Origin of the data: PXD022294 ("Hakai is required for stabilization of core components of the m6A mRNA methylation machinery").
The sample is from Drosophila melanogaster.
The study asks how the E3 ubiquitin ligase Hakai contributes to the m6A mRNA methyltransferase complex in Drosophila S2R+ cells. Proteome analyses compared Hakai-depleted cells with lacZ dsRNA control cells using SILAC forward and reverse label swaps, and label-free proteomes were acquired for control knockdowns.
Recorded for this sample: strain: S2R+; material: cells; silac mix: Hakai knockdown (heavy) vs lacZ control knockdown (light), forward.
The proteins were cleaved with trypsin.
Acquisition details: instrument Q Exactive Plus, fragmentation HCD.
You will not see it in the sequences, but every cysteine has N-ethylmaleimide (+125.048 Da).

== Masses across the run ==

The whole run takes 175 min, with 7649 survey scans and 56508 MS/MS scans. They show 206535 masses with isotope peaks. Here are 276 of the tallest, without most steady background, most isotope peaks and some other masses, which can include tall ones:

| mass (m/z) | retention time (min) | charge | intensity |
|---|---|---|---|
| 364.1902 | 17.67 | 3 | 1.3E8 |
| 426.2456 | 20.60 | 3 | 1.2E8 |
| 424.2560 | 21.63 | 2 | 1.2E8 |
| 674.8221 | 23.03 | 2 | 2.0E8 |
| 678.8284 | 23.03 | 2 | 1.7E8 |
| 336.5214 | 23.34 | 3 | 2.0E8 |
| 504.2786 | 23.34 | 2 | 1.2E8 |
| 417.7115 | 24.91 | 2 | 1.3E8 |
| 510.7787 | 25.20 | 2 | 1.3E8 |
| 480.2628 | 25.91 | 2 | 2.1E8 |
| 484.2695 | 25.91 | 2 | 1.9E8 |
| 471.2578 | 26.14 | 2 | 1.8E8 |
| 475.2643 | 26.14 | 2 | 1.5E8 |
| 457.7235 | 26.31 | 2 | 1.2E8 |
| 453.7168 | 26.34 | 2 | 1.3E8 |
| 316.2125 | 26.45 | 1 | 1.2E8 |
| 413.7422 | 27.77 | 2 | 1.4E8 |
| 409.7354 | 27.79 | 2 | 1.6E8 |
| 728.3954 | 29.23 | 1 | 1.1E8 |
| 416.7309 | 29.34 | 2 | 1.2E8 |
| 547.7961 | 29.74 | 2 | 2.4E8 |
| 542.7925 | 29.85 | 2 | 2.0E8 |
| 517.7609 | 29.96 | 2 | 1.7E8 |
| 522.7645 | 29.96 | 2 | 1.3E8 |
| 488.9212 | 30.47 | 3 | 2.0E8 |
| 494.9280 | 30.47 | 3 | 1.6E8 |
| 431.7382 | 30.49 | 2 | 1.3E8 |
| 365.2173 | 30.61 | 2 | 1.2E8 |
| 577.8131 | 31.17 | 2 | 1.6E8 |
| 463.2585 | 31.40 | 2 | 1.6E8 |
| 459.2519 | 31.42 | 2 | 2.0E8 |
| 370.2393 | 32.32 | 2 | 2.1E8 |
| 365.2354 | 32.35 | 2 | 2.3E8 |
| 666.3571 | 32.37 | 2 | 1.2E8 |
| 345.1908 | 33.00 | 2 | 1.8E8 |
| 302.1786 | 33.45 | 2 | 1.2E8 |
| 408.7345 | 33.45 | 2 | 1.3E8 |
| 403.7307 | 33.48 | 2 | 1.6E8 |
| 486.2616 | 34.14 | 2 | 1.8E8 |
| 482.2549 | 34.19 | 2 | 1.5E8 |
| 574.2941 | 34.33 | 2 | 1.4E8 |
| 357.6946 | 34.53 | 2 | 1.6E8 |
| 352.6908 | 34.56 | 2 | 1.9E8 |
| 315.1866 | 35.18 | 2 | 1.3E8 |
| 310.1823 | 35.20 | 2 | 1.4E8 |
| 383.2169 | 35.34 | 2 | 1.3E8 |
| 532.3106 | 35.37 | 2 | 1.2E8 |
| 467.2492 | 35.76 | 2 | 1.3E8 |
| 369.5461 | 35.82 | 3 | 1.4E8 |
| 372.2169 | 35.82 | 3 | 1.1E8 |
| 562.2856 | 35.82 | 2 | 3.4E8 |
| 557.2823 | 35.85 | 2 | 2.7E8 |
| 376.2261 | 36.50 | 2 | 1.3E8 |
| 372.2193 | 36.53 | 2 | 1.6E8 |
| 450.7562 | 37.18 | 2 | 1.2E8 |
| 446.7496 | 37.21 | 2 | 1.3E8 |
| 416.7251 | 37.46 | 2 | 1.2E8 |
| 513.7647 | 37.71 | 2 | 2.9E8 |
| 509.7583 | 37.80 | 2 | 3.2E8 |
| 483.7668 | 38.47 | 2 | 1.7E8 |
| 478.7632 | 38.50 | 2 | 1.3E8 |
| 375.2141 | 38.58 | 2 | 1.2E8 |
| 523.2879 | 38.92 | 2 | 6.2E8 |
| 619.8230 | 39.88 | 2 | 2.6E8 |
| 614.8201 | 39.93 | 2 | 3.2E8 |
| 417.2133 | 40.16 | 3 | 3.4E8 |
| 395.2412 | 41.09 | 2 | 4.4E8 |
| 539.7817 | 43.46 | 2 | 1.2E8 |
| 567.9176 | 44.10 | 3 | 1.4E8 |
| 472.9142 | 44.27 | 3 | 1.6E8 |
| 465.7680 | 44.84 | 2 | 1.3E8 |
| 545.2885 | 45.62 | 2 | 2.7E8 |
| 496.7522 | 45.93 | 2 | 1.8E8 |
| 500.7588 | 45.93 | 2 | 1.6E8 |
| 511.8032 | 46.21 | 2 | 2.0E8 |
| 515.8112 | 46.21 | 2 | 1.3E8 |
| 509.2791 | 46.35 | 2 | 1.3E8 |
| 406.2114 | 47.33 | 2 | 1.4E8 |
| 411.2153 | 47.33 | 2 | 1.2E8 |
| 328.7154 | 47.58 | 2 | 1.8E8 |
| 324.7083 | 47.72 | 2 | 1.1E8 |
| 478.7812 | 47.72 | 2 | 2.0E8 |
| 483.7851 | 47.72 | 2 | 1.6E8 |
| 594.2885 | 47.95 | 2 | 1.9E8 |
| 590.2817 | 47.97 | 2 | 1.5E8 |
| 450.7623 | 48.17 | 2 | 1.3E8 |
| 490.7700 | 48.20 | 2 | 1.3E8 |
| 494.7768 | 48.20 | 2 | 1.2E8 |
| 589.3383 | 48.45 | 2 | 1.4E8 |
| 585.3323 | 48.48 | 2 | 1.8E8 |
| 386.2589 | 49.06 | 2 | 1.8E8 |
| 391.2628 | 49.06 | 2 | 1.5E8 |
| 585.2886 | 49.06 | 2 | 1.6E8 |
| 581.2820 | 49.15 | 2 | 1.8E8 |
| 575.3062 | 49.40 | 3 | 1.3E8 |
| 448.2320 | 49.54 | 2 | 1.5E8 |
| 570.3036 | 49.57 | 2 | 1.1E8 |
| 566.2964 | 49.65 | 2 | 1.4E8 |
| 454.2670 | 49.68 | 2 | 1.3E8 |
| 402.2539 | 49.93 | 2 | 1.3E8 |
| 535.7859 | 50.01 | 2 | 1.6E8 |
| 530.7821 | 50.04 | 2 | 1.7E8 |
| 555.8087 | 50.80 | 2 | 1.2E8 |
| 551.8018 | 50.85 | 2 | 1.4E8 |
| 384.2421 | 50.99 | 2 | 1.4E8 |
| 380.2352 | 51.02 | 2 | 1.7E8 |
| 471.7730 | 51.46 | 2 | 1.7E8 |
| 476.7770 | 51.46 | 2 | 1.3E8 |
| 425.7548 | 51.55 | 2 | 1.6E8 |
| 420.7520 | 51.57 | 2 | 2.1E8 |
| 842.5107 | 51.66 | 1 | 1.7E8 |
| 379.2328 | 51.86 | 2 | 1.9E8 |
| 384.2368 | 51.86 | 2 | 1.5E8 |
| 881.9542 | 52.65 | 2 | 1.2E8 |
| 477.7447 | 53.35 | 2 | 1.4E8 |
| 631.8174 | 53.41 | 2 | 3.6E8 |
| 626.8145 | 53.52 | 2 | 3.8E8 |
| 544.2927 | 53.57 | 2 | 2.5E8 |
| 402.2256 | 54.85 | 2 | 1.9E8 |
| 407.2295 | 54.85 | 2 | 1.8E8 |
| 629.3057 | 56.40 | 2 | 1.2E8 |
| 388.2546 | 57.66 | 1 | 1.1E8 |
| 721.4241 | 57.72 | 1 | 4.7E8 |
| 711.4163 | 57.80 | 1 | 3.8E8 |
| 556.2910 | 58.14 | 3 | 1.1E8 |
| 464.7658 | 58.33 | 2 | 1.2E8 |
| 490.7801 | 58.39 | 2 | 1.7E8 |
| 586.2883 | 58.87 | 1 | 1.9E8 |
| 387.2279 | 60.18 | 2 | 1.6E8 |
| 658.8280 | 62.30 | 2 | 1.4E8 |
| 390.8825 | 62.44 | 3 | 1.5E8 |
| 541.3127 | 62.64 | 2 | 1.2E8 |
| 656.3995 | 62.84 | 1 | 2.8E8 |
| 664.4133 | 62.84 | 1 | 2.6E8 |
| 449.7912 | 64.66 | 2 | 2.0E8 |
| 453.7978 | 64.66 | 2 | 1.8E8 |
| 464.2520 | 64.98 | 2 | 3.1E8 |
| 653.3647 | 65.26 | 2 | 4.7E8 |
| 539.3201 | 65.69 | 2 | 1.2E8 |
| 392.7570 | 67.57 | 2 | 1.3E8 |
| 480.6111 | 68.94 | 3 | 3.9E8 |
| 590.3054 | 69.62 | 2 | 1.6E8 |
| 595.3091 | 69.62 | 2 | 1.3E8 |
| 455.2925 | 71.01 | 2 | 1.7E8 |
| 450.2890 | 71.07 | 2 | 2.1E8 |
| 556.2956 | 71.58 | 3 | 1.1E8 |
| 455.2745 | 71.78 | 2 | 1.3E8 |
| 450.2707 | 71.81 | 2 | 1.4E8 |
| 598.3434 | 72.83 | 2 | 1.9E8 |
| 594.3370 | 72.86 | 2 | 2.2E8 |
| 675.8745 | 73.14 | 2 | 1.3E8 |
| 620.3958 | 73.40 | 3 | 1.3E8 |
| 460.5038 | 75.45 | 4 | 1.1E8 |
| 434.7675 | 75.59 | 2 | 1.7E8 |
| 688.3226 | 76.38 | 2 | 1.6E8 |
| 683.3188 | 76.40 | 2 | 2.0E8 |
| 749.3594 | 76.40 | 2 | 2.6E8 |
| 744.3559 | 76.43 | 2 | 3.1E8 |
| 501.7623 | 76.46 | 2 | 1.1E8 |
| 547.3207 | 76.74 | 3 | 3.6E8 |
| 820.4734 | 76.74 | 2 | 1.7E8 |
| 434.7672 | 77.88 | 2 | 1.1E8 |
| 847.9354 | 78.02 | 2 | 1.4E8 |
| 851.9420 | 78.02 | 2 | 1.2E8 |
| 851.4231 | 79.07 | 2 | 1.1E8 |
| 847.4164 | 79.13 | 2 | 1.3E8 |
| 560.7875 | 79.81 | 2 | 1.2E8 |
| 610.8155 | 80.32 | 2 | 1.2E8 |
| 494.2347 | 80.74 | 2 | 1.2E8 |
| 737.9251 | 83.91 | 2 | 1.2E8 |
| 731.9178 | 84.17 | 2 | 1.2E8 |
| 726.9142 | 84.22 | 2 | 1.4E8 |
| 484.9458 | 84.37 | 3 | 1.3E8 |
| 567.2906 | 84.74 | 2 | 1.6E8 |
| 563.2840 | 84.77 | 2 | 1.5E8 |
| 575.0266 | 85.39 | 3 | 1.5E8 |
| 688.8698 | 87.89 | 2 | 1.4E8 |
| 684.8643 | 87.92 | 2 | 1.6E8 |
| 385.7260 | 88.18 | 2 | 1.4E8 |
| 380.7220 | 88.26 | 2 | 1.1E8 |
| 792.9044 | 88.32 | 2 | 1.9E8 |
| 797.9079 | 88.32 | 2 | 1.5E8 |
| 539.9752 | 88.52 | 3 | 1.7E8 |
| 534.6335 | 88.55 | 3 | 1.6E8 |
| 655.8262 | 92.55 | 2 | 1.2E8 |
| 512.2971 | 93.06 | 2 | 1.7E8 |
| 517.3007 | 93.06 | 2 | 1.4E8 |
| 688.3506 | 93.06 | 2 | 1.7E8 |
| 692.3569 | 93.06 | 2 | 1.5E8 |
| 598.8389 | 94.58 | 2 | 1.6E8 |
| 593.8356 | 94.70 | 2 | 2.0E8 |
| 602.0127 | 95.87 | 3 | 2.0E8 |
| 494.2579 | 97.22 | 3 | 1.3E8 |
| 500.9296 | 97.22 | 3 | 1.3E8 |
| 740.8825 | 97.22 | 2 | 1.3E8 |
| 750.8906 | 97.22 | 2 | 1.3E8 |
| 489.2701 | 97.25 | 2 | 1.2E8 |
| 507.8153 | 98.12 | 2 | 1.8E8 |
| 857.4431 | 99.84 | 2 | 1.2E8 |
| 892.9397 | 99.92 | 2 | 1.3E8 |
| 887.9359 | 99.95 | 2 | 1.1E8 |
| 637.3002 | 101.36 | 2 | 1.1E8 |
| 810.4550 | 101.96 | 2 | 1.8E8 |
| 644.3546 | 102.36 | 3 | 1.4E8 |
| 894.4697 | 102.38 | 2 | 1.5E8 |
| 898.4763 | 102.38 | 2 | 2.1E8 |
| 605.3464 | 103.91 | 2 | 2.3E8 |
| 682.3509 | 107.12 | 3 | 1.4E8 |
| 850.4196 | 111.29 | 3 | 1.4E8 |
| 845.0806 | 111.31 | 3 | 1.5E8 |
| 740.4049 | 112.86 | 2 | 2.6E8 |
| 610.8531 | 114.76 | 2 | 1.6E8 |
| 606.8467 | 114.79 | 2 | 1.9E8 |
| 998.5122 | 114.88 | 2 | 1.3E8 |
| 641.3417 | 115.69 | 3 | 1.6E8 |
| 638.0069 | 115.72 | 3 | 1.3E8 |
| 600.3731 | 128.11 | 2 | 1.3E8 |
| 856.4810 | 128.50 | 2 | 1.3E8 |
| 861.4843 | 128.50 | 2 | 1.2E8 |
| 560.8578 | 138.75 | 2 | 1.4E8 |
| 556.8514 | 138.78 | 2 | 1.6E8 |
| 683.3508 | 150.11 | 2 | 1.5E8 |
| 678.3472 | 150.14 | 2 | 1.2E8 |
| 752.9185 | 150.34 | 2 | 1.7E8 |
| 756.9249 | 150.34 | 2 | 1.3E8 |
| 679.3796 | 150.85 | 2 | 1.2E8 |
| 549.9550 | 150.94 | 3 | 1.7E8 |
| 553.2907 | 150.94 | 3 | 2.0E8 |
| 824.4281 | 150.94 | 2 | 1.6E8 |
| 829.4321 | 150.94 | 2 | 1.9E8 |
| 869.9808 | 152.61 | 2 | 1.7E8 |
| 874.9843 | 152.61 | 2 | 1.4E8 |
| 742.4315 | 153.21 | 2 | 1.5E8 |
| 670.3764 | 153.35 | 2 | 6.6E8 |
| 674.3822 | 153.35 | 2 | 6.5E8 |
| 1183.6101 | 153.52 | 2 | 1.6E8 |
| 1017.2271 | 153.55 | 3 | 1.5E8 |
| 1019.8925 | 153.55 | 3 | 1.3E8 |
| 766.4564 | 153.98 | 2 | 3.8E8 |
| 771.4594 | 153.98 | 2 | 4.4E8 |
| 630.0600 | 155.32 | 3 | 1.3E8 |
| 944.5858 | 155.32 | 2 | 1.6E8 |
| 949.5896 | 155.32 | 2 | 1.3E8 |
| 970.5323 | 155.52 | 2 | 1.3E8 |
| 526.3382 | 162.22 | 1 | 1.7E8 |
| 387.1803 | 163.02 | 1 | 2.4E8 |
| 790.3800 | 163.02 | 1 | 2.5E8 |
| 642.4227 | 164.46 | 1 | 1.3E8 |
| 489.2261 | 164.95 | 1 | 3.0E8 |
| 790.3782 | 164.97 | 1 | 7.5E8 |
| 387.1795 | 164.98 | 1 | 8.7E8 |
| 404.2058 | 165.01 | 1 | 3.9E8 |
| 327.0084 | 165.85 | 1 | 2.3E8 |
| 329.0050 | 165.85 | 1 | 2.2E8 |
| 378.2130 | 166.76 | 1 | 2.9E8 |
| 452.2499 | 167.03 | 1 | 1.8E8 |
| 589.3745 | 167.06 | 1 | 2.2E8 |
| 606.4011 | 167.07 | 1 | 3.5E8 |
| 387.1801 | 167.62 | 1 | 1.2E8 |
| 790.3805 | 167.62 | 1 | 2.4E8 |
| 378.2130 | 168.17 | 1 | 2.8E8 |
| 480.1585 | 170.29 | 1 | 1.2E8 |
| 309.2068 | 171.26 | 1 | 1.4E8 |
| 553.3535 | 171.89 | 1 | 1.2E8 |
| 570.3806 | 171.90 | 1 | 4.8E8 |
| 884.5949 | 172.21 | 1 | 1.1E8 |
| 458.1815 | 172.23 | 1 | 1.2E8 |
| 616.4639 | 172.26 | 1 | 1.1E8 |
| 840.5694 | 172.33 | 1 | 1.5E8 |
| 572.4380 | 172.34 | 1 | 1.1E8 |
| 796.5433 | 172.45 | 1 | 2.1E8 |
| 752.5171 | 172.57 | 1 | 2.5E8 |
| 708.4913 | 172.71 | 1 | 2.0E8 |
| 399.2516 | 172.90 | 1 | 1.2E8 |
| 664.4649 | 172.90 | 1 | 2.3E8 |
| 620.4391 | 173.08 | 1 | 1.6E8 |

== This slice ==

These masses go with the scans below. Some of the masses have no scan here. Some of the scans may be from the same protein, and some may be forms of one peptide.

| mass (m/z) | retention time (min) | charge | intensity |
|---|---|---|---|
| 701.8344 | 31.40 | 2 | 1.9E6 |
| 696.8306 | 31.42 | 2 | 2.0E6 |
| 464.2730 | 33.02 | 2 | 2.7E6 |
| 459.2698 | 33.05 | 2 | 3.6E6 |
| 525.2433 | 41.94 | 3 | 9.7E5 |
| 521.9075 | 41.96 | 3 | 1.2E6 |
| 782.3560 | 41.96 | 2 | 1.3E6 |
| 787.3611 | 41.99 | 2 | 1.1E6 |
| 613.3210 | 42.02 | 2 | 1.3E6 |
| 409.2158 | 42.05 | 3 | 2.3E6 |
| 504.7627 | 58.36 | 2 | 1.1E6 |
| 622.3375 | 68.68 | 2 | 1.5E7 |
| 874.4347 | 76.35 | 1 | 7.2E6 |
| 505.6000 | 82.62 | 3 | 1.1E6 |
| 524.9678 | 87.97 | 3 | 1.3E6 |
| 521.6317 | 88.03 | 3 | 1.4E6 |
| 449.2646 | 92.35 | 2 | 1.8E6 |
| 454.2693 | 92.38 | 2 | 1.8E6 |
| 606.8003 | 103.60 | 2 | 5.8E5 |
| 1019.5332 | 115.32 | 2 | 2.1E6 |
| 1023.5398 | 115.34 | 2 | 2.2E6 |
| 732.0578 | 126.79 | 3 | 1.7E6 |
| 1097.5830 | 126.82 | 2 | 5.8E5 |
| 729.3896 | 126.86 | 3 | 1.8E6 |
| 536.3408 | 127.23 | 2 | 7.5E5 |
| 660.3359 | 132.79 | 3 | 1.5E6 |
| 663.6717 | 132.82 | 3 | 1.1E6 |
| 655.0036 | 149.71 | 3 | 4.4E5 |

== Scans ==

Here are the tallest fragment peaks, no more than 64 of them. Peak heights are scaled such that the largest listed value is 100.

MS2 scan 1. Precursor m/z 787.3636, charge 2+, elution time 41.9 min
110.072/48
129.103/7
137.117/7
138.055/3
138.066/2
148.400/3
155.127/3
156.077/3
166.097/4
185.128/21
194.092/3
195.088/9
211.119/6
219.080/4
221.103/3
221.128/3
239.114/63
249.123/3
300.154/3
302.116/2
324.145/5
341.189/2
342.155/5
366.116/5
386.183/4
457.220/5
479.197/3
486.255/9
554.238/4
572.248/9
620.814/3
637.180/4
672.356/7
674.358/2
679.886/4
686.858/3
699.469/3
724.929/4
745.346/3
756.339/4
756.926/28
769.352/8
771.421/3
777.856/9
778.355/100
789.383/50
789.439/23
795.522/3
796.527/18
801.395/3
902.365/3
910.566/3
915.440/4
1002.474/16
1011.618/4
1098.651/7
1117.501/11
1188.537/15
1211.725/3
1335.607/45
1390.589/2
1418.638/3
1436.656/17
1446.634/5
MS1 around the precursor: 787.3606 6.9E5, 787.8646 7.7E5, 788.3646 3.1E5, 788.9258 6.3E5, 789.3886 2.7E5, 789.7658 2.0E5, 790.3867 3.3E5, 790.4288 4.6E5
Peaks accounted for:
185.128 → y1 +R(+10)
300.154 → y2 +D
486.255 → y4 +SV
672.356 → y6 +SV
801.395 → y7 +E
915.440 → y8 +N
1002.474 → y9 +S
1117.501 → y10 +D
1188.537 → y11 +A
1335.607 → y12 +F
1436.656 → y13 +T
239.114 → b2 +HT
386.183 → b3 +F
457.220 → b4 +A
572.248 → b5 +D
902.365 → b8 +SNE
1418.638 → y13-18
221.103 → b2-18
554.238 → b5-18
211.119 → a2
778.355 → precursor-18^2
221.128 → internal-TF-28
249.123 → internal-TF
110.072 → immonium H
Leading candidate: HTFADSNESVSVDR(+10) [0.99]
Source protein: Abnormal oocyte (ao, Q9VKM4)

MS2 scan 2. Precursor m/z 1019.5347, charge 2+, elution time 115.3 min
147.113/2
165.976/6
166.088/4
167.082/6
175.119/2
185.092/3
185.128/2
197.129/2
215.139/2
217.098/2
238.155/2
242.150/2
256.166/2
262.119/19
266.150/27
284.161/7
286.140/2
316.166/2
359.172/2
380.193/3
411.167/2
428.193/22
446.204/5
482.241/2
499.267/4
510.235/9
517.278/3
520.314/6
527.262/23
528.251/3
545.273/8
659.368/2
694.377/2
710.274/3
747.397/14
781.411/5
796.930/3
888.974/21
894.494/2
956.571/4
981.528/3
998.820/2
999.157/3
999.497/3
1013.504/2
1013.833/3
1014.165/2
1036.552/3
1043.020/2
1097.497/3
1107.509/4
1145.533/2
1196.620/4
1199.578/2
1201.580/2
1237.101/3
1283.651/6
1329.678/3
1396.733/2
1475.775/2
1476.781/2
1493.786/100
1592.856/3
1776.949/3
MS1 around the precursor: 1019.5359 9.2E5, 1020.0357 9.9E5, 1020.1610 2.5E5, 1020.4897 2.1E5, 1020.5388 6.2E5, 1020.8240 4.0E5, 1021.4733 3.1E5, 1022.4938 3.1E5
Peaks accounted for:
147.113 → y1 +K
520.314 → y4 +PYL
694.377 → y6 +SS
781.411 → y7 +S
894.494 → y8 +L
981.528 → y9 +S
1196.620 → y11 +SQ
1283.651 → y12 +S
1396.733 → y13 +L
1493.786 → y14 +P
747.397 → y14^2
1592.856 → y15 +V
796.930 → y15^2
1776.949 → y17 +PS
888.974 → y17^2
262.119 → b2 +FN
359.172 → b3 +P
446.204 → b4 +S
545.273 → b5 +V
1475.775 → y14-18
428.193 → b4-18
527.262 → b5-18
528.251 → b5-17
517.278 → a5
167.082 → internal-PS-18
185.092 → internal-PS
197.129 → internal-VP
266.150 → internal-PSV-18
284.161 → internal-PSV
1476.781 → y14-18 isotope
Leading candidate: FNPSVPLSSQSLSSSPYLK [0.99]
Source protein: Abnormal oocyte (ao, Q9VKM4)

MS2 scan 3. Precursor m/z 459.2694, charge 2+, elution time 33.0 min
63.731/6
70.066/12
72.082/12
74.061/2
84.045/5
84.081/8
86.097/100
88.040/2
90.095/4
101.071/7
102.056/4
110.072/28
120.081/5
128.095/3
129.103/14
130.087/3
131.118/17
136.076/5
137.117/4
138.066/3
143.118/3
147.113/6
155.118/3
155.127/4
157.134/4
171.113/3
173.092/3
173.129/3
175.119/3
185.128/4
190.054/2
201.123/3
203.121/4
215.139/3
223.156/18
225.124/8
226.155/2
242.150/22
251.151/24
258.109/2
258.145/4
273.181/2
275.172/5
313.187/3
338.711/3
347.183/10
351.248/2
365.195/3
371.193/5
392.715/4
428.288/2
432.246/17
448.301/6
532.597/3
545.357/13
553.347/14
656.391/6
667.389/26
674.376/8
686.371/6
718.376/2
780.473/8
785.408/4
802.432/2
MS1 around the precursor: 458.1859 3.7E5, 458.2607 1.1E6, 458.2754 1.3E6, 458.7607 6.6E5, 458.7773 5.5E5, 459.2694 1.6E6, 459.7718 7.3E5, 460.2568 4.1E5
Peaks accounted for:
175.119 → y1 +R
553.347 → y5
667.389 → y6 +N
780.473 → y7 +L
251.151 → b2 +HL
365.195 → b3 +N
347.183 → b3-18
223.156 → a2
157.134 → internal-LA-28
185.128 → internal-LA
70.066 → immonium P
86.097 → immonium L/I
110.072 → immonium H
Leading candidate: HLNPLAPR [0.95]
Source protein: Abnormal oocyte (ao, Q9VKM4)

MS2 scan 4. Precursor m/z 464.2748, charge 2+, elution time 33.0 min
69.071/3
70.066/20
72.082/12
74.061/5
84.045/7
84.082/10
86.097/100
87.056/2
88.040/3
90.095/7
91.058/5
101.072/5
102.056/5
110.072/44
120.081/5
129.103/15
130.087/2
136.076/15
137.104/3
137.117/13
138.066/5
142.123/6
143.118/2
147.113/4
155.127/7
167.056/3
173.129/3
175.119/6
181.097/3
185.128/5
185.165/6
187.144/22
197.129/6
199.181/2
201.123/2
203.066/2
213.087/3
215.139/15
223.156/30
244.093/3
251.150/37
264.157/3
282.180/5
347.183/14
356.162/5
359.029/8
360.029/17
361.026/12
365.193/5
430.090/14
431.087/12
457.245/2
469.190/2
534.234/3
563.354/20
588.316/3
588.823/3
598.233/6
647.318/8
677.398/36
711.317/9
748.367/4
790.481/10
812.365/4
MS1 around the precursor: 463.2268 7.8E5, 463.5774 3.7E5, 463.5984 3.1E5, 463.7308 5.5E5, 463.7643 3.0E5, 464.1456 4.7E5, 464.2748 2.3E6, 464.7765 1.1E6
Against scan 3, the neutral mass is about 10.01 Da heavier. The peaks in common include scan 3's b2 and b3. Moved by the same mass: that scan's y1 to 185.128, y5 to 563.354, y6 to 677.398, y7 to 790.481.
Peaks accounted for:
185.128 → y1 +R(+10)
282.180 → y2 +P
563.354 → y5 +PLA
677.398 → y6 +N
790.481 → y7 +L
251.150 → b2 +HL
365.193 → b3 +N
347.183 → b3-18
223.156 → a2
70.066 → immonium P
86.097 → immonium L/I
87.056 → immonium N
110.072 → immonium H
Leading candidate: HLNPLAPR(+10) [0.98]
Source protein: Abnormal oocyte (ao, Q9VKM4)

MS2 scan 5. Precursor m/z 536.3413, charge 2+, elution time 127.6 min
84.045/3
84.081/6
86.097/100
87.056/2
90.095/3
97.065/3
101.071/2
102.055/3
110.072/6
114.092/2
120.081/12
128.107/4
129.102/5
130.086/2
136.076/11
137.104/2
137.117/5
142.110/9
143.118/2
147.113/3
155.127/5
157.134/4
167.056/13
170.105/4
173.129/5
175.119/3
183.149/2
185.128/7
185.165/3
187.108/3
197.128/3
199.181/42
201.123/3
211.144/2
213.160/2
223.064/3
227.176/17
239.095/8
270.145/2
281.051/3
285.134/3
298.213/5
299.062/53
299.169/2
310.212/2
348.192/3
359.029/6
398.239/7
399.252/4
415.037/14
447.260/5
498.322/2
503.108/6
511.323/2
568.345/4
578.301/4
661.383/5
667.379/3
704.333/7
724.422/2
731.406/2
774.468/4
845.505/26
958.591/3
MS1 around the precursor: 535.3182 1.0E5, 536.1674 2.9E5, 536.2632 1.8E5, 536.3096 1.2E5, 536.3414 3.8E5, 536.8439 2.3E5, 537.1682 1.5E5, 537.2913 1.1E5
Peaks accounted for:
147.113 → y1 +K
774.468 → y6
845.505 → y7 +A
958.591 → y8 +L
227.176 → b2 +IL
298.213 → b3 +A
399.252 → b4 +T
129.102 → y1-18
130.086 → y1-17
201.123 → y2-17
199.181 → a2
157.134 → internal-LA-28
185.128 → internal-LA
84.081 → immonium K-17
86.097 → immonium L/I
Leading candidate: ILATRLWAK [0.35]
Source protein: IP18280p (A2VES3), if the peptide is right

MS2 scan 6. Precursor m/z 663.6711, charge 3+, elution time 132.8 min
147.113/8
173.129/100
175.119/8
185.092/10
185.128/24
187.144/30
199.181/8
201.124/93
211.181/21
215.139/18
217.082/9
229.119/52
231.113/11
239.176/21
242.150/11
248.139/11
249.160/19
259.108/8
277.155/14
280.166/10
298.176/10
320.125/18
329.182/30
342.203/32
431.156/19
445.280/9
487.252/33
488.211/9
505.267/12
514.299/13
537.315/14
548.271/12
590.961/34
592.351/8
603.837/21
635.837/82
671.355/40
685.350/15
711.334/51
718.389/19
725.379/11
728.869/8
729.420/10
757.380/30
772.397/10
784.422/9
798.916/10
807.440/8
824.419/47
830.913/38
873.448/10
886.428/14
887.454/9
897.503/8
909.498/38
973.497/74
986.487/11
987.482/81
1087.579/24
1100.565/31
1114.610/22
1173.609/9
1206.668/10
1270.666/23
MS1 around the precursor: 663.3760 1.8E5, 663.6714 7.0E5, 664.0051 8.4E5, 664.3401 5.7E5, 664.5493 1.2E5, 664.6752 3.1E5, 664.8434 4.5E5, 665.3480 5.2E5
Peaks accounted for:
185.128 → y1 +R(+10)
445.280 → y3 +FL
592.351 → y4 +F
973.497 → y7 +PM(ox)H
487.252 → y7^2
1173.609 → y9 +SL
1270.666 → y10 +P
635.837 → y10^2
671.355 → y11^2 +A
728.869 → y12^2 +D
757.380 → y13^2 +G
830.913 → y14^2 +F
201.124 → b2 +SL
329.182 → b3 +Q
909.498 → y7-64
1206.668 → y10-64
603.837 → y10-64^2
725.379 → y13-64^2
798.916 → y14-64^2
886.428 → y15-17^2
173.129 → a2
185.092 → internal-PS
242.150 → internal-LQ
280.166 → internal-PSL-18
298.176 → internal-PSL
320.125 → internal-FGD
Leading candidate: SLQFGDAPSLPM(ox)HFFLR(+10) [0.99]
Source protein: Abnormal oocyte (ao, Q9VKM4)

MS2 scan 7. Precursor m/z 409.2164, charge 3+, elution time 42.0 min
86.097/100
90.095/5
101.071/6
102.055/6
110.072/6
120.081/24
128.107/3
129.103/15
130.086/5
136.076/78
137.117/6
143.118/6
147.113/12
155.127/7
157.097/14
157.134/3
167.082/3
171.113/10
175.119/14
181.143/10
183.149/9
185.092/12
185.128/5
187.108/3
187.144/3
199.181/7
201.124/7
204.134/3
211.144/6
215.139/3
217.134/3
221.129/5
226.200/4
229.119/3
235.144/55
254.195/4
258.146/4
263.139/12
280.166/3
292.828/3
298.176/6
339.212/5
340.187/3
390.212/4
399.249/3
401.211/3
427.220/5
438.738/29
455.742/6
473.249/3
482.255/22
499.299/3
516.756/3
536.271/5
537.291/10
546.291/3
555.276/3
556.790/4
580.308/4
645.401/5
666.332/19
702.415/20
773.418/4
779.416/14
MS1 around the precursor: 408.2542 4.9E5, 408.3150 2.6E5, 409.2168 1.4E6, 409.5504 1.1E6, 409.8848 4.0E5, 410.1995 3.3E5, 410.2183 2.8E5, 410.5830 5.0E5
Peaks accounted for:
175.119 → y1 +R
537.291 → y4 +QPH
666.332 → y5 +E
779.416 → y6 +L
390.212 → y6^2
438.738 → y7^2 +P
292.828 → y7^3
482.255 → y8^2 +S
263.139 → b2 +YV
473.249 → y8-18^2
235.144 → a2
157.097 → internal-SP-28
167.082 → internal-SP-18
183.149 → internal-PL-28
185.092 → internal-SP
187.108 → internal-VS
211.144 → internal-PL
280.166 → internal-SPL-18
298.176 → internal-SPL
340.187 → internal-PLE
427.220 → internal-SPLE
86.097 → immonium L/I
101.071 → immonium Q
102.055 → immonium E
110.072 → immonium H
136.076 → immonium Y
Leading candidate: YVSPLEQPHR [0.99]
Source protein: Abnormal oocyte (ao, Q9VKM4)

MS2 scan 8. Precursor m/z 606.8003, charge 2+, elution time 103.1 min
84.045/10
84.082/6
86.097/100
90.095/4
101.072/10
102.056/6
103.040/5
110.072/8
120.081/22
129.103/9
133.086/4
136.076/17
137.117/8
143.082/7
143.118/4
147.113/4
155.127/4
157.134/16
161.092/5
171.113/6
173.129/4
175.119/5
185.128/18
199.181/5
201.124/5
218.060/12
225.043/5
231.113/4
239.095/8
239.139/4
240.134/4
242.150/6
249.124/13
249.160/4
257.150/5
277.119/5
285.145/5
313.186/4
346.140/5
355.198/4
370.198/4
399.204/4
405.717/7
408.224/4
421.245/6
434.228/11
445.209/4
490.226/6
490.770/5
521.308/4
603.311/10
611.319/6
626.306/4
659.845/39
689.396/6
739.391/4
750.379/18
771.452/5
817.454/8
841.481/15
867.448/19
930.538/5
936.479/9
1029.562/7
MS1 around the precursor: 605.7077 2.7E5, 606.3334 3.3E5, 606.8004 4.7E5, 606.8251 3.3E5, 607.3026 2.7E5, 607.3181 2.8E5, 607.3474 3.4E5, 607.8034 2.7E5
Peaks accounted for:
175.119 → y1 +R
490.226 → y4 +EEG
603.311 → y5 +L
750.379 → y6 +F
936.479 → y8 +SV
277.119 → b2 +EF
346.140 → b3-18
445.209 → b4-18
102.056 → a1
249.124 → a2
84.045 → immonium E-18
86.097 → immonium L/I
120.081 → immonium F
Leading candidate: EFSVFLEEGR [0.99]
Source protein: Abnormal oocyte (ao, Q9VKM4)

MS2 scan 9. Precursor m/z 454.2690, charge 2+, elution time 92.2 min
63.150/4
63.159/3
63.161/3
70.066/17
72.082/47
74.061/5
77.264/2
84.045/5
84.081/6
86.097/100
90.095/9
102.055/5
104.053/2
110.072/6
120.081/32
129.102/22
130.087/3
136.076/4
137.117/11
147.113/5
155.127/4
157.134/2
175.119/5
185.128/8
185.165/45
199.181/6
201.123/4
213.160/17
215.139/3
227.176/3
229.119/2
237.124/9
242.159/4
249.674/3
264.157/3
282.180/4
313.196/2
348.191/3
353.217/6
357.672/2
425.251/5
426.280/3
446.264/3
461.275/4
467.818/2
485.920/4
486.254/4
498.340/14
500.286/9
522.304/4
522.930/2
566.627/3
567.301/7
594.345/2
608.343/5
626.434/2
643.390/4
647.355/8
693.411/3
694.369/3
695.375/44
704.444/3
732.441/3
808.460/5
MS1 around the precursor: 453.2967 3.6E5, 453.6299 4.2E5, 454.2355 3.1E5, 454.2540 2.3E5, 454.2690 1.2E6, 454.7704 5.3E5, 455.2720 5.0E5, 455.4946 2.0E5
Peaks accounted for:
185.128 → y1 +R(+10)
348.191 → y2 +Y
461.275 → y3 +L
608.343 → y4 +F
695.375 → y5 +S
808.460 → y6 +L
213.160 → b2 +VL
282.180 → b3-18
185.165 → a2
201.123 → internal-LS
72.082 → immonium V
86.097 → immonium L/I
120.081 → immonium F
136.076 → immonium Y
Leading candidate: VLSFLYR(+10) [0.99]
Source protein: Abnormal oocyte (ao, Q9VKM4)

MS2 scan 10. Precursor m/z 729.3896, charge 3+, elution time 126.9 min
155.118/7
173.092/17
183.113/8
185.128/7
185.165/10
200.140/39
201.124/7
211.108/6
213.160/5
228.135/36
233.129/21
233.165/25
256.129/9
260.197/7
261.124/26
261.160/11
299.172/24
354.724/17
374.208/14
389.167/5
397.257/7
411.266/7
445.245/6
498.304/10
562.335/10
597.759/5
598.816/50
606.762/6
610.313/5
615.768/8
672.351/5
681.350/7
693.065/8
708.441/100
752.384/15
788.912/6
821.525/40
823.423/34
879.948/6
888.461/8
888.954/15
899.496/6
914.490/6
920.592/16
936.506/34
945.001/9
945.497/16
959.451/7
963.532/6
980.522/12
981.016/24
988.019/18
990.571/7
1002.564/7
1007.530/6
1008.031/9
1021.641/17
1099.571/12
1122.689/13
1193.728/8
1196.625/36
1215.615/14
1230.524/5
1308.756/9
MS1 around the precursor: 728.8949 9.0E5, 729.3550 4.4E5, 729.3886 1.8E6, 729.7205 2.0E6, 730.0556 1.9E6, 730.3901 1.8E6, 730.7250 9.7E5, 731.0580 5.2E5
Peaks accounted for:
260.197 → y2 +IK
397.257 → y3 +H
498.304 → y4 +T
708.441 → y6 +PI
354.724 → y6^2
821.525 → y7 +L
411.266 → y7^2
920.592 → y8 +V
1021.641 → y9 +T
1122.689 → y10 +T
1193.728 → y11 +A
1308.756 → y12 +D
899.496 → y16^2
1007.530 → y18^2 +TD
173.092 → b2 +AT
389.167 → b4 +TD
256.129 → b3-18
562.335 → internal-PITHI
1008.031 → y18^2 isotope
Leading candidate: ATTDFDNLDATTVLPITHIK [0.90]
Source protein: Abnormal oocyte (ao, Q9VKM4)

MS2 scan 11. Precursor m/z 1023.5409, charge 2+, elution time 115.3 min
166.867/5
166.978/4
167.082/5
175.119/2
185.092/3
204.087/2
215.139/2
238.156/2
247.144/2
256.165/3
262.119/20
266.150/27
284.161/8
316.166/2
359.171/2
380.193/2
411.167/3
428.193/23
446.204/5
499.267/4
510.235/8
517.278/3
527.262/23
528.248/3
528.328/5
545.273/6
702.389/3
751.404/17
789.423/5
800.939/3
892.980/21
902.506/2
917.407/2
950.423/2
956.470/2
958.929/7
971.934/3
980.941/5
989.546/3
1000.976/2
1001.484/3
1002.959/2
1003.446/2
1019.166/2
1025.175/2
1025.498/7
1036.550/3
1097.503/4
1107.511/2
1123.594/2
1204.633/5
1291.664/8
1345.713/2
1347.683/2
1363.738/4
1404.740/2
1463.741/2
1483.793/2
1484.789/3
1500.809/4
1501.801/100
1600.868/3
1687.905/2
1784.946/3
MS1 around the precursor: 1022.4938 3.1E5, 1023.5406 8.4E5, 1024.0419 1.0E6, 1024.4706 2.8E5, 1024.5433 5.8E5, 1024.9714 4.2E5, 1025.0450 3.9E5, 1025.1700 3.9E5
Against scan 2, the neutral mass is about 8.01 Da heavier. Shared peaks include scan 2's b2, b3, b4 and b5. Shifted by that mass: that scan's y4 to 528.328, y6 to 702.389, y7 to 789.423, y8 to 902.506, y9 to 989.546.
Peaks accounted for:
528.328 → y4
702.389 → y6 +SS
789.423 → y7 +S
902.506 → y8 +L
989.546 → y9 +S
1204.633 → y11 +SQ
1291.664 → y12 +S
1404.740 → y13 +L
1501.801 → y14 +P
751.404 → y14^2
1600.868 → y15 +V
800.939 → y15^2
1687.905 → y16 +S
1784.946 → y17 +P
892.980 → y17^2
262.119 → b2 +FN
359.171 → b3 +P
446.204 → b4 +S
545.273 → b5 +V
1483.793 → y14-18
428.193 → b4-18
527.262 → b5-18
528.248 → b5-17
517.278 → a5
167.082 → internal-PS-18
185.092 → internal-PS
266.150 → internal-PSV-18
284.161 → internal-PSV
1484.789 → y14-18 isotope
Leading candidate: FNPSVPLSSQSLSSSPYLK(+8) [0.99]
Source protein: Abnormal oocyte (ao, Q9VKM4)

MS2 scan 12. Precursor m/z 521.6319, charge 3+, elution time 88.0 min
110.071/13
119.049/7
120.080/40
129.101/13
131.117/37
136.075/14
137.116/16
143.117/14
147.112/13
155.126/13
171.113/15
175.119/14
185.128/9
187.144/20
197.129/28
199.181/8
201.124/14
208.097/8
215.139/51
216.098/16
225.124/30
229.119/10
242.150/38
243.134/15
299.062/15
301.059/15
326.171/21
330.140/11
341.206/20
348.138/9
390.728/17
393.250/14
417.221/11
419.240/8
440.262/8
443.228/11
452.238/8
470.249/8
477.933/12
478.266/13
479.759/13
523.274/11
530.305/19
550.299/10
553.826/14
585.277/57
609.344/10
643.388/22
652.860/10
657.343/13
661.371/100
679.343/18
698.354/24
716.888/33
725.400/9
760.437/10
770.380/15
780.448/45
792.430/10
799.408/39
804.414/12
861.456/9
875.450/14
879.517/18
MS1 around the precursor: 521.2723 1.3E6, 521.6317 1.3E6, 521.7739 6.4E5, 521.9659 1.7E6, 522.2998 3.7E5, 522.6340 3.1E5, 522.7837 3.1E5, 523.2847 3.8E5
Peaks accounted for:
175.119 → y1 +R
417.221 → y3 +QN
530.305 → y4 +L
643.388 → y5 +L
780.448 → y6 +H
390.728 → y6^2
879.517 → y7 +V
440.262 → y7^2
553.826 → y9^2 +NL
661.371 → y11^2 +SQ
725.400 → y12^2 +Q
242.150 → b2 +LQ
609.344 → y10-17^2
652.860 → y11-17^2
716.888 → y12-17^2
225.124 → b2-17
452.238 → b8-17^2
330.140 → internal-SQN
443.228 → internal-SQNL
110.071 → immonium H
Leading candidate: LQSQNLVHLLQNR [0.99]
Source protein: Abnormal oocyte (ao, Q9VKM4)

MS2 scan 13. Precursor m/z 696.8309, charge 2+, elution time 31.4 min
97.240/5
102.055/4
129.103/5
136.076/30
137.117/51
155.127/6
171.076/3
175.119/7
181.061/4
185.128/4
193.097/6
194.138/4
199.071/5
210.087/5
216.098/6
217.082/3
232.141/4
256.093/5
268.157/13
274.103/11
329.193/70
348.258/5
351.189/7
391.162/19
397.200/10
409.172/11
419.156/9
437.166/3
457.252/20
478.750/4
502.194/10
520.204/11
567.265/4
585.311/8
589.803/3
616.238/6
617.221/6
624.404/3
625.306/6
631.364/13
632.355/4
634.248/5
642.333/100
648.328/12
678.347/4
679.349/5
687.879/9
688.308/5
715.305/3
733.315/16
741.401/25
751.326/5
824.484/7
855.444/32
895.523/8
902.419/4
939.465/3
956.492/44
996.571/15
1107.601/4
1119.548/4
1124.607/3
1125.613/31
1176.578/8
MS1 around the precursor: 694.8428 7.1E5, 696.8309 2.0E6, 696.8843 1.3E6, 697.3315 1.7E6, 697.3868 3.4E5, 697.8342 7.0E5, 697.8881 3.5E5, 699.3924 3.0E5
Peaks accounted for:
175.119 → y1 +R
232.141 → y2 +G
329.193 → y3 +P
457.252 → y4 +Q
585.311 → y5 +Q
642.333 → y6 +G
741.401 → y7 +V
855.444 → y8 +N
956.492 → y9 +T
478.750 → y9^2
1119.548 → y10 +Y
1176.578 → y11 +G
217.082 → b2 +ES
274.103 → b3 +G
437.166 → b4 +Y
751.326 → b7 +TNV
625.306 → y6-17
939.465 → y9-17
199.071 → b2-18
256.093 → b3-18
419.156 → b4-18
520.204 → b5-18
634.248 → b6-18
733.315 → b7-18
102.055 → a1
409.172 → a4
216.098 → internal-TN
136.076 → immonium Y
Leading candidate: ESGYTNVGQQPGR [0.99]
Source protein: Abnormal oocyte (ao, Q9VKM4)

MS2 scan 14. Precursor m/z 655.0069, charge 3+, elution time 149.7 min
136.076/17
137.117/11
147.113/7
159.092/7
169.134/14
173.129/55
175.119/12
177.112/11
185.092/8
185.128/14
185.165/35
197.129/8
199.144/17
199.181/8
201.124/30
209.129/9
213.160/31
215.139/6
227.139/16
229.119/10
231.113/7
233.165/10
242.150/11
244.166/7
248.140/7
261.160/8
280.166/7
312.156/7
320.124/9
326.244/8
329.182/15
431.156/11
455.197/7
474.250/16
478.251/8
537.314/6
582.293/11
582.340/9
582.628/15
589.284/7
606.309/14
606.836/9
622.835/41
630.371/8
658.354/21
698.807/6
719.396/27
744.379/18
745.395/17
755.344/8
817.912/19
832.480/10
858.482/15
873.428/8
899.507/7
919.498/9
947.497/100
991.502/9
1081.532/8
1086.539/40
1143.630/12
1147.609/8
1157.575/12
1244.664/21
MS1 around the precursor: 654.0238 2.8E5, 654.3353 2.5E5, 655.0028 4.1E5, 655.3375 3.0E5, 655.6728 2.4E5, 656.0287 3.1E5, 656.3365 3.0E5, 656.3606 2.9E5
Against scan 6, this peptide measures about 25.99 Da lighter. Recurring here: scan 6's b2 and b3. Moved by the same mass, divided by the ion's charge: that scan's y7 to 947.497, y7^2 to 474.250, y9 to 1147.609, y10 to 1244.664, y10^2 to 622.835.
Peaks accounted for:
175.119 → y1 +R
582.340 → y4 +FFL
719.396 → y5 +H
947.497 → y7 +PM
474.250 → y7^2
1147.609 → y9 +SL
1244.664 → y10 +P
622.835 → y10^2
658.354 → y11^2 +A
744.379 → y13^2 +GD
817.912 → y14^2 +F
201.124 → b2 +SL
329.182 → b3 +Q
873.428 → y15-17^2
312.156 → b3-17
173.129 → a2
185.092 → internal-PS
233.165 → internal-FL-28
242.150 → internal-LQ
261.160 → internal-FL
320.124 → internal-FGD
Leading candidate: SLQFGDAPSLPMHFFLR [0.90]
Source protein: Abnormal oocyte (ao, Q9VKM4)

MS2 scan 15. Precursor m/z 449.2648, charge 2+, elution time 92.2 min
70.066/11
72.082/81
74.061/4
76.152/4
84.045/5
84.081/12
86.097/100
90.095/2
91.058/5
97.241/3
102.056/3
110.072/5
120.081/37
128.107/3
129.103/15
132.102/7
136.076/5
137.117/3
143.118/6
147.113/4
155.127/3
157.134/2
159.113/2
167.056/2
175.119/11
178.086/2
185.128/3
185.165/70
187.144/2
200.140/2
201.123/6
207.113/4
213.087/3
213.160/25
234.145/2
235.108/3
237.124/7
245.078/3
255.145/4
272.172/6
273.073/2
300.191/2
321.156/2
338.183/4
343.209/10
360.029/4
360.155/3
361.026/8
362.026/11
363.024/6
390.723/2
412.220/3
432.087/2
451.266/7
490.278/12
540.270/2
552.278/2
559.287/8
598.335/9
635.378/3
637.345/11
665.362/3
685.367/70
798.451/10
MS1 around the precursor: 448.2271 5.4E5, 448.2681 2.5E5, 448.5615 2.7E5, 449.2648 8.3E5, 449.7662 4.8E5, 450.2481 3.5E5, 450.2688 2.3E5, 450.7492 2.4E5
Against scan 9, the neutral mass is about 10.01 Da lighter. Shared peaks include scan 9's b2. Shifted by that mass: that scan's y1 to 175.119, y2 to 338.183, y3 to 451.266, y4 to 598.335, y5 to 685.367.
Peaks accounted for:
175.119 → y1 +R
338.183 → y2 +Y
451.266 → y3 +L
598.335 → y4 +F
685.367 → y5 +S
798.451 → y6 +L
213.160 → b2 +VL
300.191 → b3 +S
321.156 → y2-17
390.723 → y6-18^2
185.165 → a2
201.123 → internal-LS
207.113 → internal-SF-28
235.108 → internal-SF
72.082 → immonium V
86.097 → immonium L/I
120.081 → immonium F
136.076 → immonium Y
Leading candidate: VLSFLYR [0.99]
Source protein: Abnormal oocyte (ao, Q9VKM4)
Further peaks fit a co-eluting peptide: KAPDFM(ox)FFAPR (3+, m/z 448.23): b2 200.140, y2 272.172, y3 343.209, b4 412.220, y4 490.278, b5 559.287, y5 637.345

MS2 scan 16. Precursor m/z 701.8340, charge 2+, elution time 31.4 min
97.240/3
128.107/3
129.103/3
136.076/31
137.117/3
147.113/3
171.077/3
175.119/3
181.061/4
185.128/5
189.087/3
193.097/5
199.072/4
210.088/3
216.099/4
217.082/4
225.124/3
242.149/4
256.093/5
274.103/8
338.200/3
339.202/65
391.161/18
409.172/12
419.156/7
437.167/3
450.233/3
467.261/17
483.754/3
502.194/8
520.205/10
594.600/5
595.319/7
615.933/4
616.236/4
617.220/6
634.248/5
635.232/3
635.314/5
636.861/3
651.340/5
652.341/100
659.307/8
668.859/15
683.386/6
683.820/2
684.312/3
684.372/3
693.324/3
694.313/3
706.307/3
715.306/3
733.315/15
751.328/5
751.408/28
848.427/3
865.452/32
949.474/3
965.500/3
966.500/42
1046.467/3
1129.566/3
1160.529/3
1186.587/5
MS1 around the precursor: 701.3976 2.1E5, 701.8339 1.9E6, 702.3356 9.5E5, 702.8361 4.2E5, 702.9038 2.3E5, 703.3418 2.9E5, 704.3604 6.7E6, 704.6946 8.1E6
Relative to scan 13, this peptide measures about 10.01 Da heavier. The peaks in common include that scan's b2, b3, b4 and b7. Moved by the same mass: that scan's y1 to 185.128, y2 to 242.149, y3 to 339.202, y4 to 467.261, y5 to 595.319.
Peaks accounted for:
185.128 → y1 +R(+10)
242.149 → y2 +G
339.202 → y3 +P
467.261 → y4 +Q
595.319 → y5 +Q
652.341 → y6 +G
751.408 → y7 +V
865.452 → y8 +N
966.500 → y9 +T
483.754 → y9^2
1129.566 → y10 +Y
1186.587 → y11 +G
217.082 → b2 +ES
274.103 → b3 +G
437.167 → b4 +Y
751.328 → b7 +TNV
225.124 → y2-17
450.233 → y4-17
635.314 → y6-17
848.427 → y8-17
949.474 → y9-17
199.072 → b2-18
256.093 → b3-18
419.156 → b4-18
520.205 → b5-18
634.248 → b6-18
635.232 → b6-17
733.315 → b7-18
189.087 → a2
409.172 → a4
693.324 → precursor-17^2
216.099 → internal-TN
136.076 → immonium Y
Leading candidate: ESGYTNVGQQPGR(+10) [0.99]
Source protein: Abnormal oocyte (ao, Q9VKM4)

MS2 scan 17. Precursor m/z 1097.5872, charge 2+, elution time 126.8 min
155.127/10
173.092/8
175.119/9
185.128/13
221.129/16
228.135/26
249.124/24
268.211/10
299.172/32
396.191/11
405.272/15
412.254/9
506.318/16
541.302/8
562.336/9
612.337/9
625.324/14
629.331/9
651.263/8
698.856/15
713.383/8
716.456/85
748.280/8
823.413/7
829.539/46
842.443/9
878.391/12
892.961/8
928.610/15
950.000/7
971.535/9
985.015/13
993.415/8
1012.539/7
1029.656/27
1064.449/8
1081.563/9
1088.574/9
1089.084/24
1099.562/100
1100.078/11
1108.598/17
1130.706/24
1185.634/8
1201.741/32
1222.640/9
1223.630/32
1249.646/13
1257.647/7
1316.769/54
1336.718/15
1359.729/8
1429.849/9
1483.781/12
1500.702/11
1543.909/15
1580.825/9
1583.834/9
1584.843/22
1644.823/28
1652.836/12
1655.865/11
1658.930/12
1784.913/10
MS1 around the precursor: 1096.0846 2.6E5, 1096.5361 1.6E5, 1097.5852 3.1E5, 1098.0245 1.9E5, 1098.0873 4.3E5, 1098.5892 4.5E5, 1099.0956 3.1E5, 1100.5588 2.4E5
Compared with scan 10, this peptide measures about 8.01 Da heavier. Shared peaks include scan 10's b2. Shifted by that mass: that scan's y2 to 268.211, y3 to 405.272, y4 to 506.318, y6 to 716.456, y7 to 829.539.
Peaks accounted for:
155.127 → y1 +K(+8)
268.211 → y2 +I
405.272 → y3 +H
506.318 → y4 +T
716.456 → y6 +PI
829.539 → y7 +L
928.610 → y8 +V
1029.656 → y9 +T
1130.706 → y10 +T
1201.741 → y11 +A
1316.769 → y12 +D
1429.849 → y13 +L
1658.930 → y15 +DN
173.092 → b2 +AT
651.263 → b6
878.391 → b8 +NL
993.415 → b9 +D
1064.449 → b10 +A
748.280 → b7-17
1088.574 → precursor-18^2
228.135 → internal-NL
562.336 → internal-PITHI
Leading candidate: ATTDFDNLDATTVLPITHIK(+8) [0.90]
Source protein: Abnormal oocyte (ao, Q9VKM4)

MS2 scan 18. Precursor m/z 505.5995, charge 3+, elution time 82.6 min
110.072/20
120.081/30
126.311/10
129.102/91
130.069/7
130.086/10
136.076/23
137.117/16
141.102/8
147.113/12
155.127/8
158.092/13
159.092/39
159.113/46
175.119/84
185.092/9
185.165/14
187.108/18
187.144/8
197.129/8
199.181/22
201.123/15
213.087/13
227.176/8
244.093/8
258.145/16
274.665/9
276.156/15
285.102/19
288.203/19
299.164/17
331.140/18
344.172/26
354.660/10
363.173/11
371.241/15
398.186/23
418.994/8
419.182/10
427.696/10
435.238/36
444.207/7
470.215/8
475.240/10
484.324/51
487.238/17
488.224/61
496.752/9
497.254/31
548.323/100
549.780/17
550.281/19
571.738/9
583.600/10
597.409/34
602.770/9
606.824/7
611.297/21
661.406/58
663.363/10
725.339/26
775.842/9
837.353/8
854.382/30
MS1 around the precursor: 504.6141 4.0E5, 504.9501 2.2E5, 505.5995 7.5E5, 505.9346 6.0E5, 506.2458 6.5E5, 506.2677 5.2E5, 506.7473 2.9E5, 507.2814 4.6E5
Peaks accounted for:
175.119 → y1 +R
288.203 → y2 +L
435.238 → y3 +M(ox)
548.323 → y4 +L
274.665 → y4^2
661.406 → y5 +L
285.102 → b2 +M(ox)H
398.186 → b3 +L
497.254 → b4 +V
611.297 → b5 +N
725.339 → b6 +N
363.173 → b6^2
854.382 → b7 +E
427.696 → b7^2
158.092 → y1-17
371.241 → y3-64
484.324 → y4-64
597.409 → y5-64
354.660 → b6-17^2
837.353 → b7-17
419.182 → b7-17^2
199.181 → internal-LL-28
227.176 → internal-LL
244.093 → internal-NE
110.072 → immonium H
Leading candidate: M(ox)HLVNNELLM(ox)LR [0.99]
Source protein: Abnormal oocyte (ao, Q9VKM4)

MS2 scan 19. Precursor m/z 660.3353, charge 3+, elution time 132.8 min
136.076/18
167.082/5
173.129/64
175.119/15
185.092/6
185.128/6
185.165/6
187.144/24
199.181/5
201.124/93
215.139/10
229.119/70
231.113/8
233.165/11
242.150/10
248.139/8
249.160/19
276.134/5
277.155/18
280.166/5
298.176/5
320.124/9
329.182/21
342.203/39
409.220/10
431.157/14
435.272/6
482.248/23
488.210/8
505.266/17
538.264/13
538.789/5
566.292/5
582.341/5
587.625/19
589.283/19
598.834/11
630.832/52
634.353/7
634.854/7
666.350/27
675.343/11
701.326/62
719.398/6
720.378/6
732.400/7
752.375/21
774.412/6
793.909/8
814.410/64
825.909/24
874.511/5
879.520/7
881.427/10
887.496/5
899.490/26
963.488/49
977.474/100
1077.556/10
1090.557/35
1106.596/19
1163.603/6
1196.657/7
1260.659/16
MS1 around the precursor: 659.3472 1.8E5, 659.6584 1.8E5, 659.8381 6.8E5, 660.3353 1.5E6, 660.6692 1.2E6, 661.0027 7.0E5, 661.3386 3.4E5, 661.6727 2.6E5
Relative to scan 6, the neutral mass is about 10.01 Da lighter. The peaks in common include scan 6's b2 and b3. Moved by the same mass, divided by the ion's charge: that scan's y1 to 175.119, y3 to 435.272, y4 to 582.341, y7 to 963.488, y7^2 to 482.248.
Peaks accounted for:
175.119 → y1 +R
435.272 → y3 +FL
582.341 → y4 +F
719.398 → y5 +H
963.488 → y7 +PM(ox)
482.248 → y7^2
538.789 → y8^2 +L
1163.603 → y9 +S
1260.659 → y10 +P
630.832 → y10^2
666.350 → y11^2 +A
752.375 → y13^2 +GD
825.909 → y14^2 +F
201.124 → b2 +SL
329.182 → b3 +Q
899.490 → y7-64
1196.657 → y10-64
598.834 → y10-64^2
634.353 → y11-64^2
720.378 → y13-64^2
793.909 → y14-64^2
881.427 → y15-17^2
701.326 → b7-18
173.129 → a2
167.082 → internal-PS-18
185.092 → internal-PS
242.150 → internal-LQ
248.139 → internal-QF-28
276.134 → internal-QF
280.166 → internal-PSL-18
298.176 → internal-PSL
320.124 → internal-FGD
634.854 → y11-64^2 isotope
Leading candidate: SLQFGDAPSLPM(ox)HFFLR [0.99]
Source protein: Abnormal oocyte (ao, Q9VKM4)

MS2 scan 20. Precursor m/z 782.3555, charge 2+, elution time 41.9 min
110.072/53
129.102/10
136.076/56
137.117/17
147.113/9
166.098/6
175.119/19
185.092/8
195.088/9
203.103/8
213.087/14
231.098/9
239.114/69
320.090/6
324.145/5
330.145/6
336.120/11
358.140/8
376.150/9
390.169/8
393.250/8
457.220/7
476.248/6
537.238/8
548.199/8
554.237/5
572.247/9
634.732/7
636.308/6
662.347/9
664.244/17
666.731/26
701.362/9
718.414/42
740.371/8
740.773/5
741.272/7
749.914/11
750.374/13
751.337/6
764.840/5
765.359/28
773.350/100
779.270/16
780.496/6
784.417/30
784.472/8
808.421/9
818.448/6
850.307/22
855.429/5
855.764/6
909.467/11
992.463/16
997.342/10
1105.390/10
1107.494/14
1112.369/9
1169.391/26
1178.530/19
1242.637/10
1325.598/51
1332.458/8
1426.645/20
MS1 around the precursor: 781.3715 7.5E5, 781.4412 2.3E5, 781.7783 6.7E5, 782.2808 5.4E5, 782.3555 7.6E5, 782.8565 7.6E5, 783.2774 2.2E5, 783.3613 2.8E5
Relative to scan 1, the neutral mass is about 10.02 Da lighter. Recurring here: scan 1's b2, b4 and b5. Shifted by that mass: scan 1's y4 to 476.248, y6 to 662.347, y9 to 992.463, y10 to 1107.494, y11 to 1178.530.
Peaks accounted for:
175.119 → y1 +R
476.248 → y4 +SVD
662.347 → y6 +SV
992.463 → y9 +SNE
1107.494 → y10 +D
1178.530 → y11 +A
1325.598 → y12 +F
1426.645 → y13 +T
239.114 → b2 +HT
457.220 → b4 +FA
572.247 → b5 +D
554.237 → b5-18
773.350 → precursor-18^2
110.072 → immonium H
Leading candidate: HTFADSNESVSVDR [0.99]
Source protein: Abnormal oocyte (ao, Q9VKM4)

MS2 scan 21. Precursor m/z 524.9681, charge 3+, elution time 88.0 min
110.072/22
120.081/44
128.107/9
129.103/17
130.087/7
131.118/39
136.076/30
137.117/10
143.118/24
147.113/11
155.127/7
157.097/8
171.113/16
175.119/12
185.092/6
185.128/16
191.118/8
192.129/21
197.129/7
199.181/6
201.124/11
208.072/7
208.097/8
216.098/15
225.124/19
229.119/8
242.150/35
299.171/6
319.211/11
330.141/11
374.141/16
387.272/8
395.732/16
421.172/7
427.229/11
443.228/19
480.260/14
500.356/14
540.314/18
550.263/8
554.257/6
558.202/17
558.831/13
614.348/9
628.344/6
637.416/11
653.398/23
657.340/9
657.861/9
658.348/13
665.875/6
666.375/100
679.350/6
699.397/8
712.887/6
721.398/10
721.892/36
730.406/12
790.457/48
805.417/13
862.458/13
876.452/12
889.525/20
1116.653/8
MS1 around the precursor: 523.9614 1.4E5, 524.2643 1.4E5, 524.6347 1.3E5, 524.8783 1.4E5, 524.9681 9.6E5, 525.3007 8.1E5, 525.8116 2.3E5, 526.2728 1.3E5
Against scan 12, the neutral mass is about 10.01 Da heavier. The peaks in common include scan 12's b2. Shifted by that mass: scan 12's y1 to 185.128, y3 to 427.229, y4 to 540.314, y5 to 653.398, y6 to 790.457.
Peaks accounted for:
185.128 → y1 +R(+10)
299.171 → y2 +N
427.229 → y3 +Q
540.314 → y4 +L
653.398 → y5 +L
790.457 → y6 +H
395.732 → y6^2
889.525 → y7 +V
1116.653 → y9 +NL
558.831 → y9^2
666.375 → y11^2 +SQ
730.406 → y12^2 +Q
242.150 → b2 +LQ
614.348 → y10-17^2
657.861 → y11-17^2
721.398 → y12-18^2
721.892 → y12-17^2
225.124 → b2-17
554.257 → b5-17
216.098 → internal-QS
330.141 → internal-SQN
443.228 → internal-SQNL
110.072 → immonium H
Leading candidate: LQSQNLVHLLQNR(+10) [0.99]
Source protein: Abnormal oocyte (ao, Q9VKM4)

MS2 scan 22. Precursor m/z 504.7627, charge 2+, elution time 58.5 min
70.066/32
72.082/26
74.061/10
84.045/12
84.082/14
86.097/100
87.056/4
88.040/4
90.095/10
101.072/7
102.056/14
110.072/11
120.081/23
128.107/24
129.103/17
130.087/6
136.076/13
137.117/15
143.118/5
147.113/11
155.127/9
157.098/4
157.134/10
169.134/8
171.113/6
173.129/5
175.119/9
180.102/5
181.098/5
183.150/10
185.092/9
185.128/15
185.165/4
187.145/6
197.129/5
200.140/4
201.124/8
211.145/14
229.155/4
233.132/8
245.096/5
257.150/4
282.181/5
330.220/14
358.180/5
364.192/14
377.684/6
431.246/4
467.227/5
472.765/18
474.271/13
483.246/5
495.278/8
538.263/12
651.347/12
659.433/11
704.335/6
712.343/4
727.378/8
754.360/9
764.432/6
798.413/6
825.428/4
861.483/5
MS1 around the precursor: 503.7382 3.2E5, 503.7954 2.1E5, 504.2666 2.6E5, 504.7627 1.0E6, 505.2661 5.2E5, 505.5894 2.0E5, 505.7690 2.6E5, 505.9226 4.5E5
Peaks accounted for:
175.119 → y1 +R
467.227 → y3 +YE
538.263 → y4 +A
651.347 → y5 +L
764.432 → y6 +L
861.483 → y7 +P
431.246 → y7^2
245.096 → b2 +M(ox)P
358.180 → b3 +L
181.098 → b2-64
472.765 → precursor-64^2
70.066 → immonium P
84.045 → immonium E-18
86.097 → immonium L/I
102.056 → immonium E
136.076 → immonium Y
Leading candidate: M(ox)PLLAYER [0.99]
Source protein: Abnormal oocyte (ao, Q9VKM4)

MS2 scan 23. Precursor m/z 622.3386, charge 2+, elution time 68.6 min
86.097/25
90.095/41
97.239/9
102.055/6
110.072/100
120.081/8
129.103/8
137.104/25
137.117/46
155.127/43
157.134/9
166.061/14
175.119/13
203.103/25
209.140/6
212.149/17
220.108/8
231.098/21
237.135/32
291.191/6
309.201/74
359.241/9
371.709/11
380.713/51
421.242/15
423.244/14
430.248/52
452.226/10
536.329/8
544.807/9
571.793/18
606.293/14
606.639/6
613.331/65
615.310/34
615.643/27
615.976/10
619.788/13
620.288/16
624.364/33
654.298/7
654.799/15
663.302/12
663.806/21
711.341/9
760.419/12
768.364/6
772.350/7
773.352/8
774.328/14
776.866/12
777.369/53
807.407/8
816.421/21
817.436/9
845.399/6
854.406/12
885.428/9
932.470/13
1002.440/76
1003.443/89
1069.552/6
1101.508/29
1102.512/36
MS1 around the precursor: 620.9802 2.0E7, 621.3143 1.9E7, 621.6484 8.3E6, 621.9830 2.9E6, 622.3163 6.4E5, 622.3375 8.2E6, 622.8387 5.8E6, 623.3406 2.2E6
Peaks accounted for: none made
Leading candidate: no reliable match

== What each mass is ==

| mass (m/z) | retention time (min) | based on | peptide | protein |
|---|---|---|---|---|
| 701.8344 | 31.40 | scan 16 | ESGYTNVGQQPGR(+10) | Abnormal oocyte (Q9VKM4) |
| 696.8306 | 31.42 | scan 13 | ESGYTNVGQQPGR | Abnormal oocyte (Q9VKM4) |
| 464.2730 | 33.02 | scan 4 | HLNPLAPR(+10) | Abnormal oocyte (Q9VKM4) |
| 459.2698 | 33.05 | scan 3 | HLNPLAPR | Abnormal oocyte (Q9VKM4) |
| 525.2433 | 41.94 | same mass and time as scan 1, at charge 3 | HTFADSNESVSVDR(+10) | Abnormal oocyte (Q9VKM4) |
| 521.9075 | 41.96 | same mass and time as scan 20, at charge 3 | HTFADSNESVSVDR | Abnormal oocyte (Q9VKM4) |
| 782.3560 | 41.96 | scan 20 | HTFADSNESVSVDR | Abnormal oocyte (Q9VKM4) |
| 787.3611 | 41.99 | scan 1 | HTFADSNESVSVDR(+10) | Abnormal oocyte (Q9VKM4) |
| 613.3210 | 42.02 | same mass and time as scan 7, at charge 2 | YVSPLEQPHR | Abnormal oocyte (Q9VKM4) |
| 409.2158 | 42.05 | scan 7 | YVSPLEQPHR | Abnormal oocyte (Q9VKM4) |
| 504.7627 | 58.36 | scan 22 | M(ox)PLLAYER | Abnormal oocyte (Q9VKM4) |
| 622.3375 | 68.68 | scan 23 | unassigned | - |
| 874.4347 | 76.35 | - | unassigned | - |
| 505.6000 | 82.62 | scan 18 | M(ox)HLVNNELLM(ox)LR | Abnormal oocyte (Q9VKM4) |
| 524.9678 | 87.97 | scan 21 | LQSQNLVHLLQNR(+10) | Abnormal oocyte (Q9VKM4) |
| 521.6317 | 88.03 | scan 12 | LQSQNLVHLLQNR | Abnormal oocyte (Q9VKM4) |
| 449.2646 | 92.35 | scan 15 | VLSFLYR | Abnormal oocyte (Q9VKM4) |
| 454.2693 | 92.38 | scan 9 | VLSFLYR(+10) | Abnormal oocyte (Q9VKM4) |
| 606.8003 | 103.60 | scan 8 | EFSVFLEEGR | Abnormal oocyte (Q9VKM4) |
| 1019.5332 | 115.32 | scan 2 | FNPSVPLSSQSLSSSPYLK | Abnormal oocyte (Q9VKM4) |
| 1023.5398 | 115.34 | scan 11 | FNPSVPLSSQSLSSSPYLK(+8) | Abnormal oocyte (Q9VKM4) |
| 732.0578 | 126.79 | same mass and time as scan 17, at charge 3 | ATTDFDNLDATTVLPITHIK(+8) | Abnormal oocyte (Q9VKM4) |
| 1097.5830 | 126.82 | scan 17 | ATTDFDNLDATTVLPITHIK(+8) | Abnormal oocyte (Q9VKM4) |
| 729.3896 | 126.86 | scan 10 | ATTDFDNLDATTVLPITHIK | Abnormal oocyte (Q9VKM4) |
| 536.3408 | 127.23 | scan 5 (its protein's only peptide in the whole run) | ILATRLWAK (only a guess) | IP18280p (A2VES3), if the peptide is right (rests on one peptide) |
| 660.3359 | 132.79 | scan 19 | SLQFGDAPSLPM(ox)HFFLR | Abnormal oocyte (Q9VKM4) |
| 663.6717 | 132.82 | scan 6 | SLQFGDAPSLPM(ox)HFFLR(+10) | Abnormal oocyte (Q9VKM4) |
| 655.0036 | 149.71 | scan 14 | SLQFGDAPSLPMHFFLR | Abnormal oocyte (Q9VKM4) |

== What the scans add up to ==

- Scans 1, 2, 3, 4, 6, 7, 8, 9, 10, 11, 12, 13, 14, 15, 16, 17, 18, 19, 20, 21 and 22: 12 peptides of Abnormal oocyte (ao, Q9VKM4). These scans cover residues 7-40, 147-156, 265-284, 287-293, 324-335, 393-423, 429-447, 457-466 and 493-500 of its 539 residues.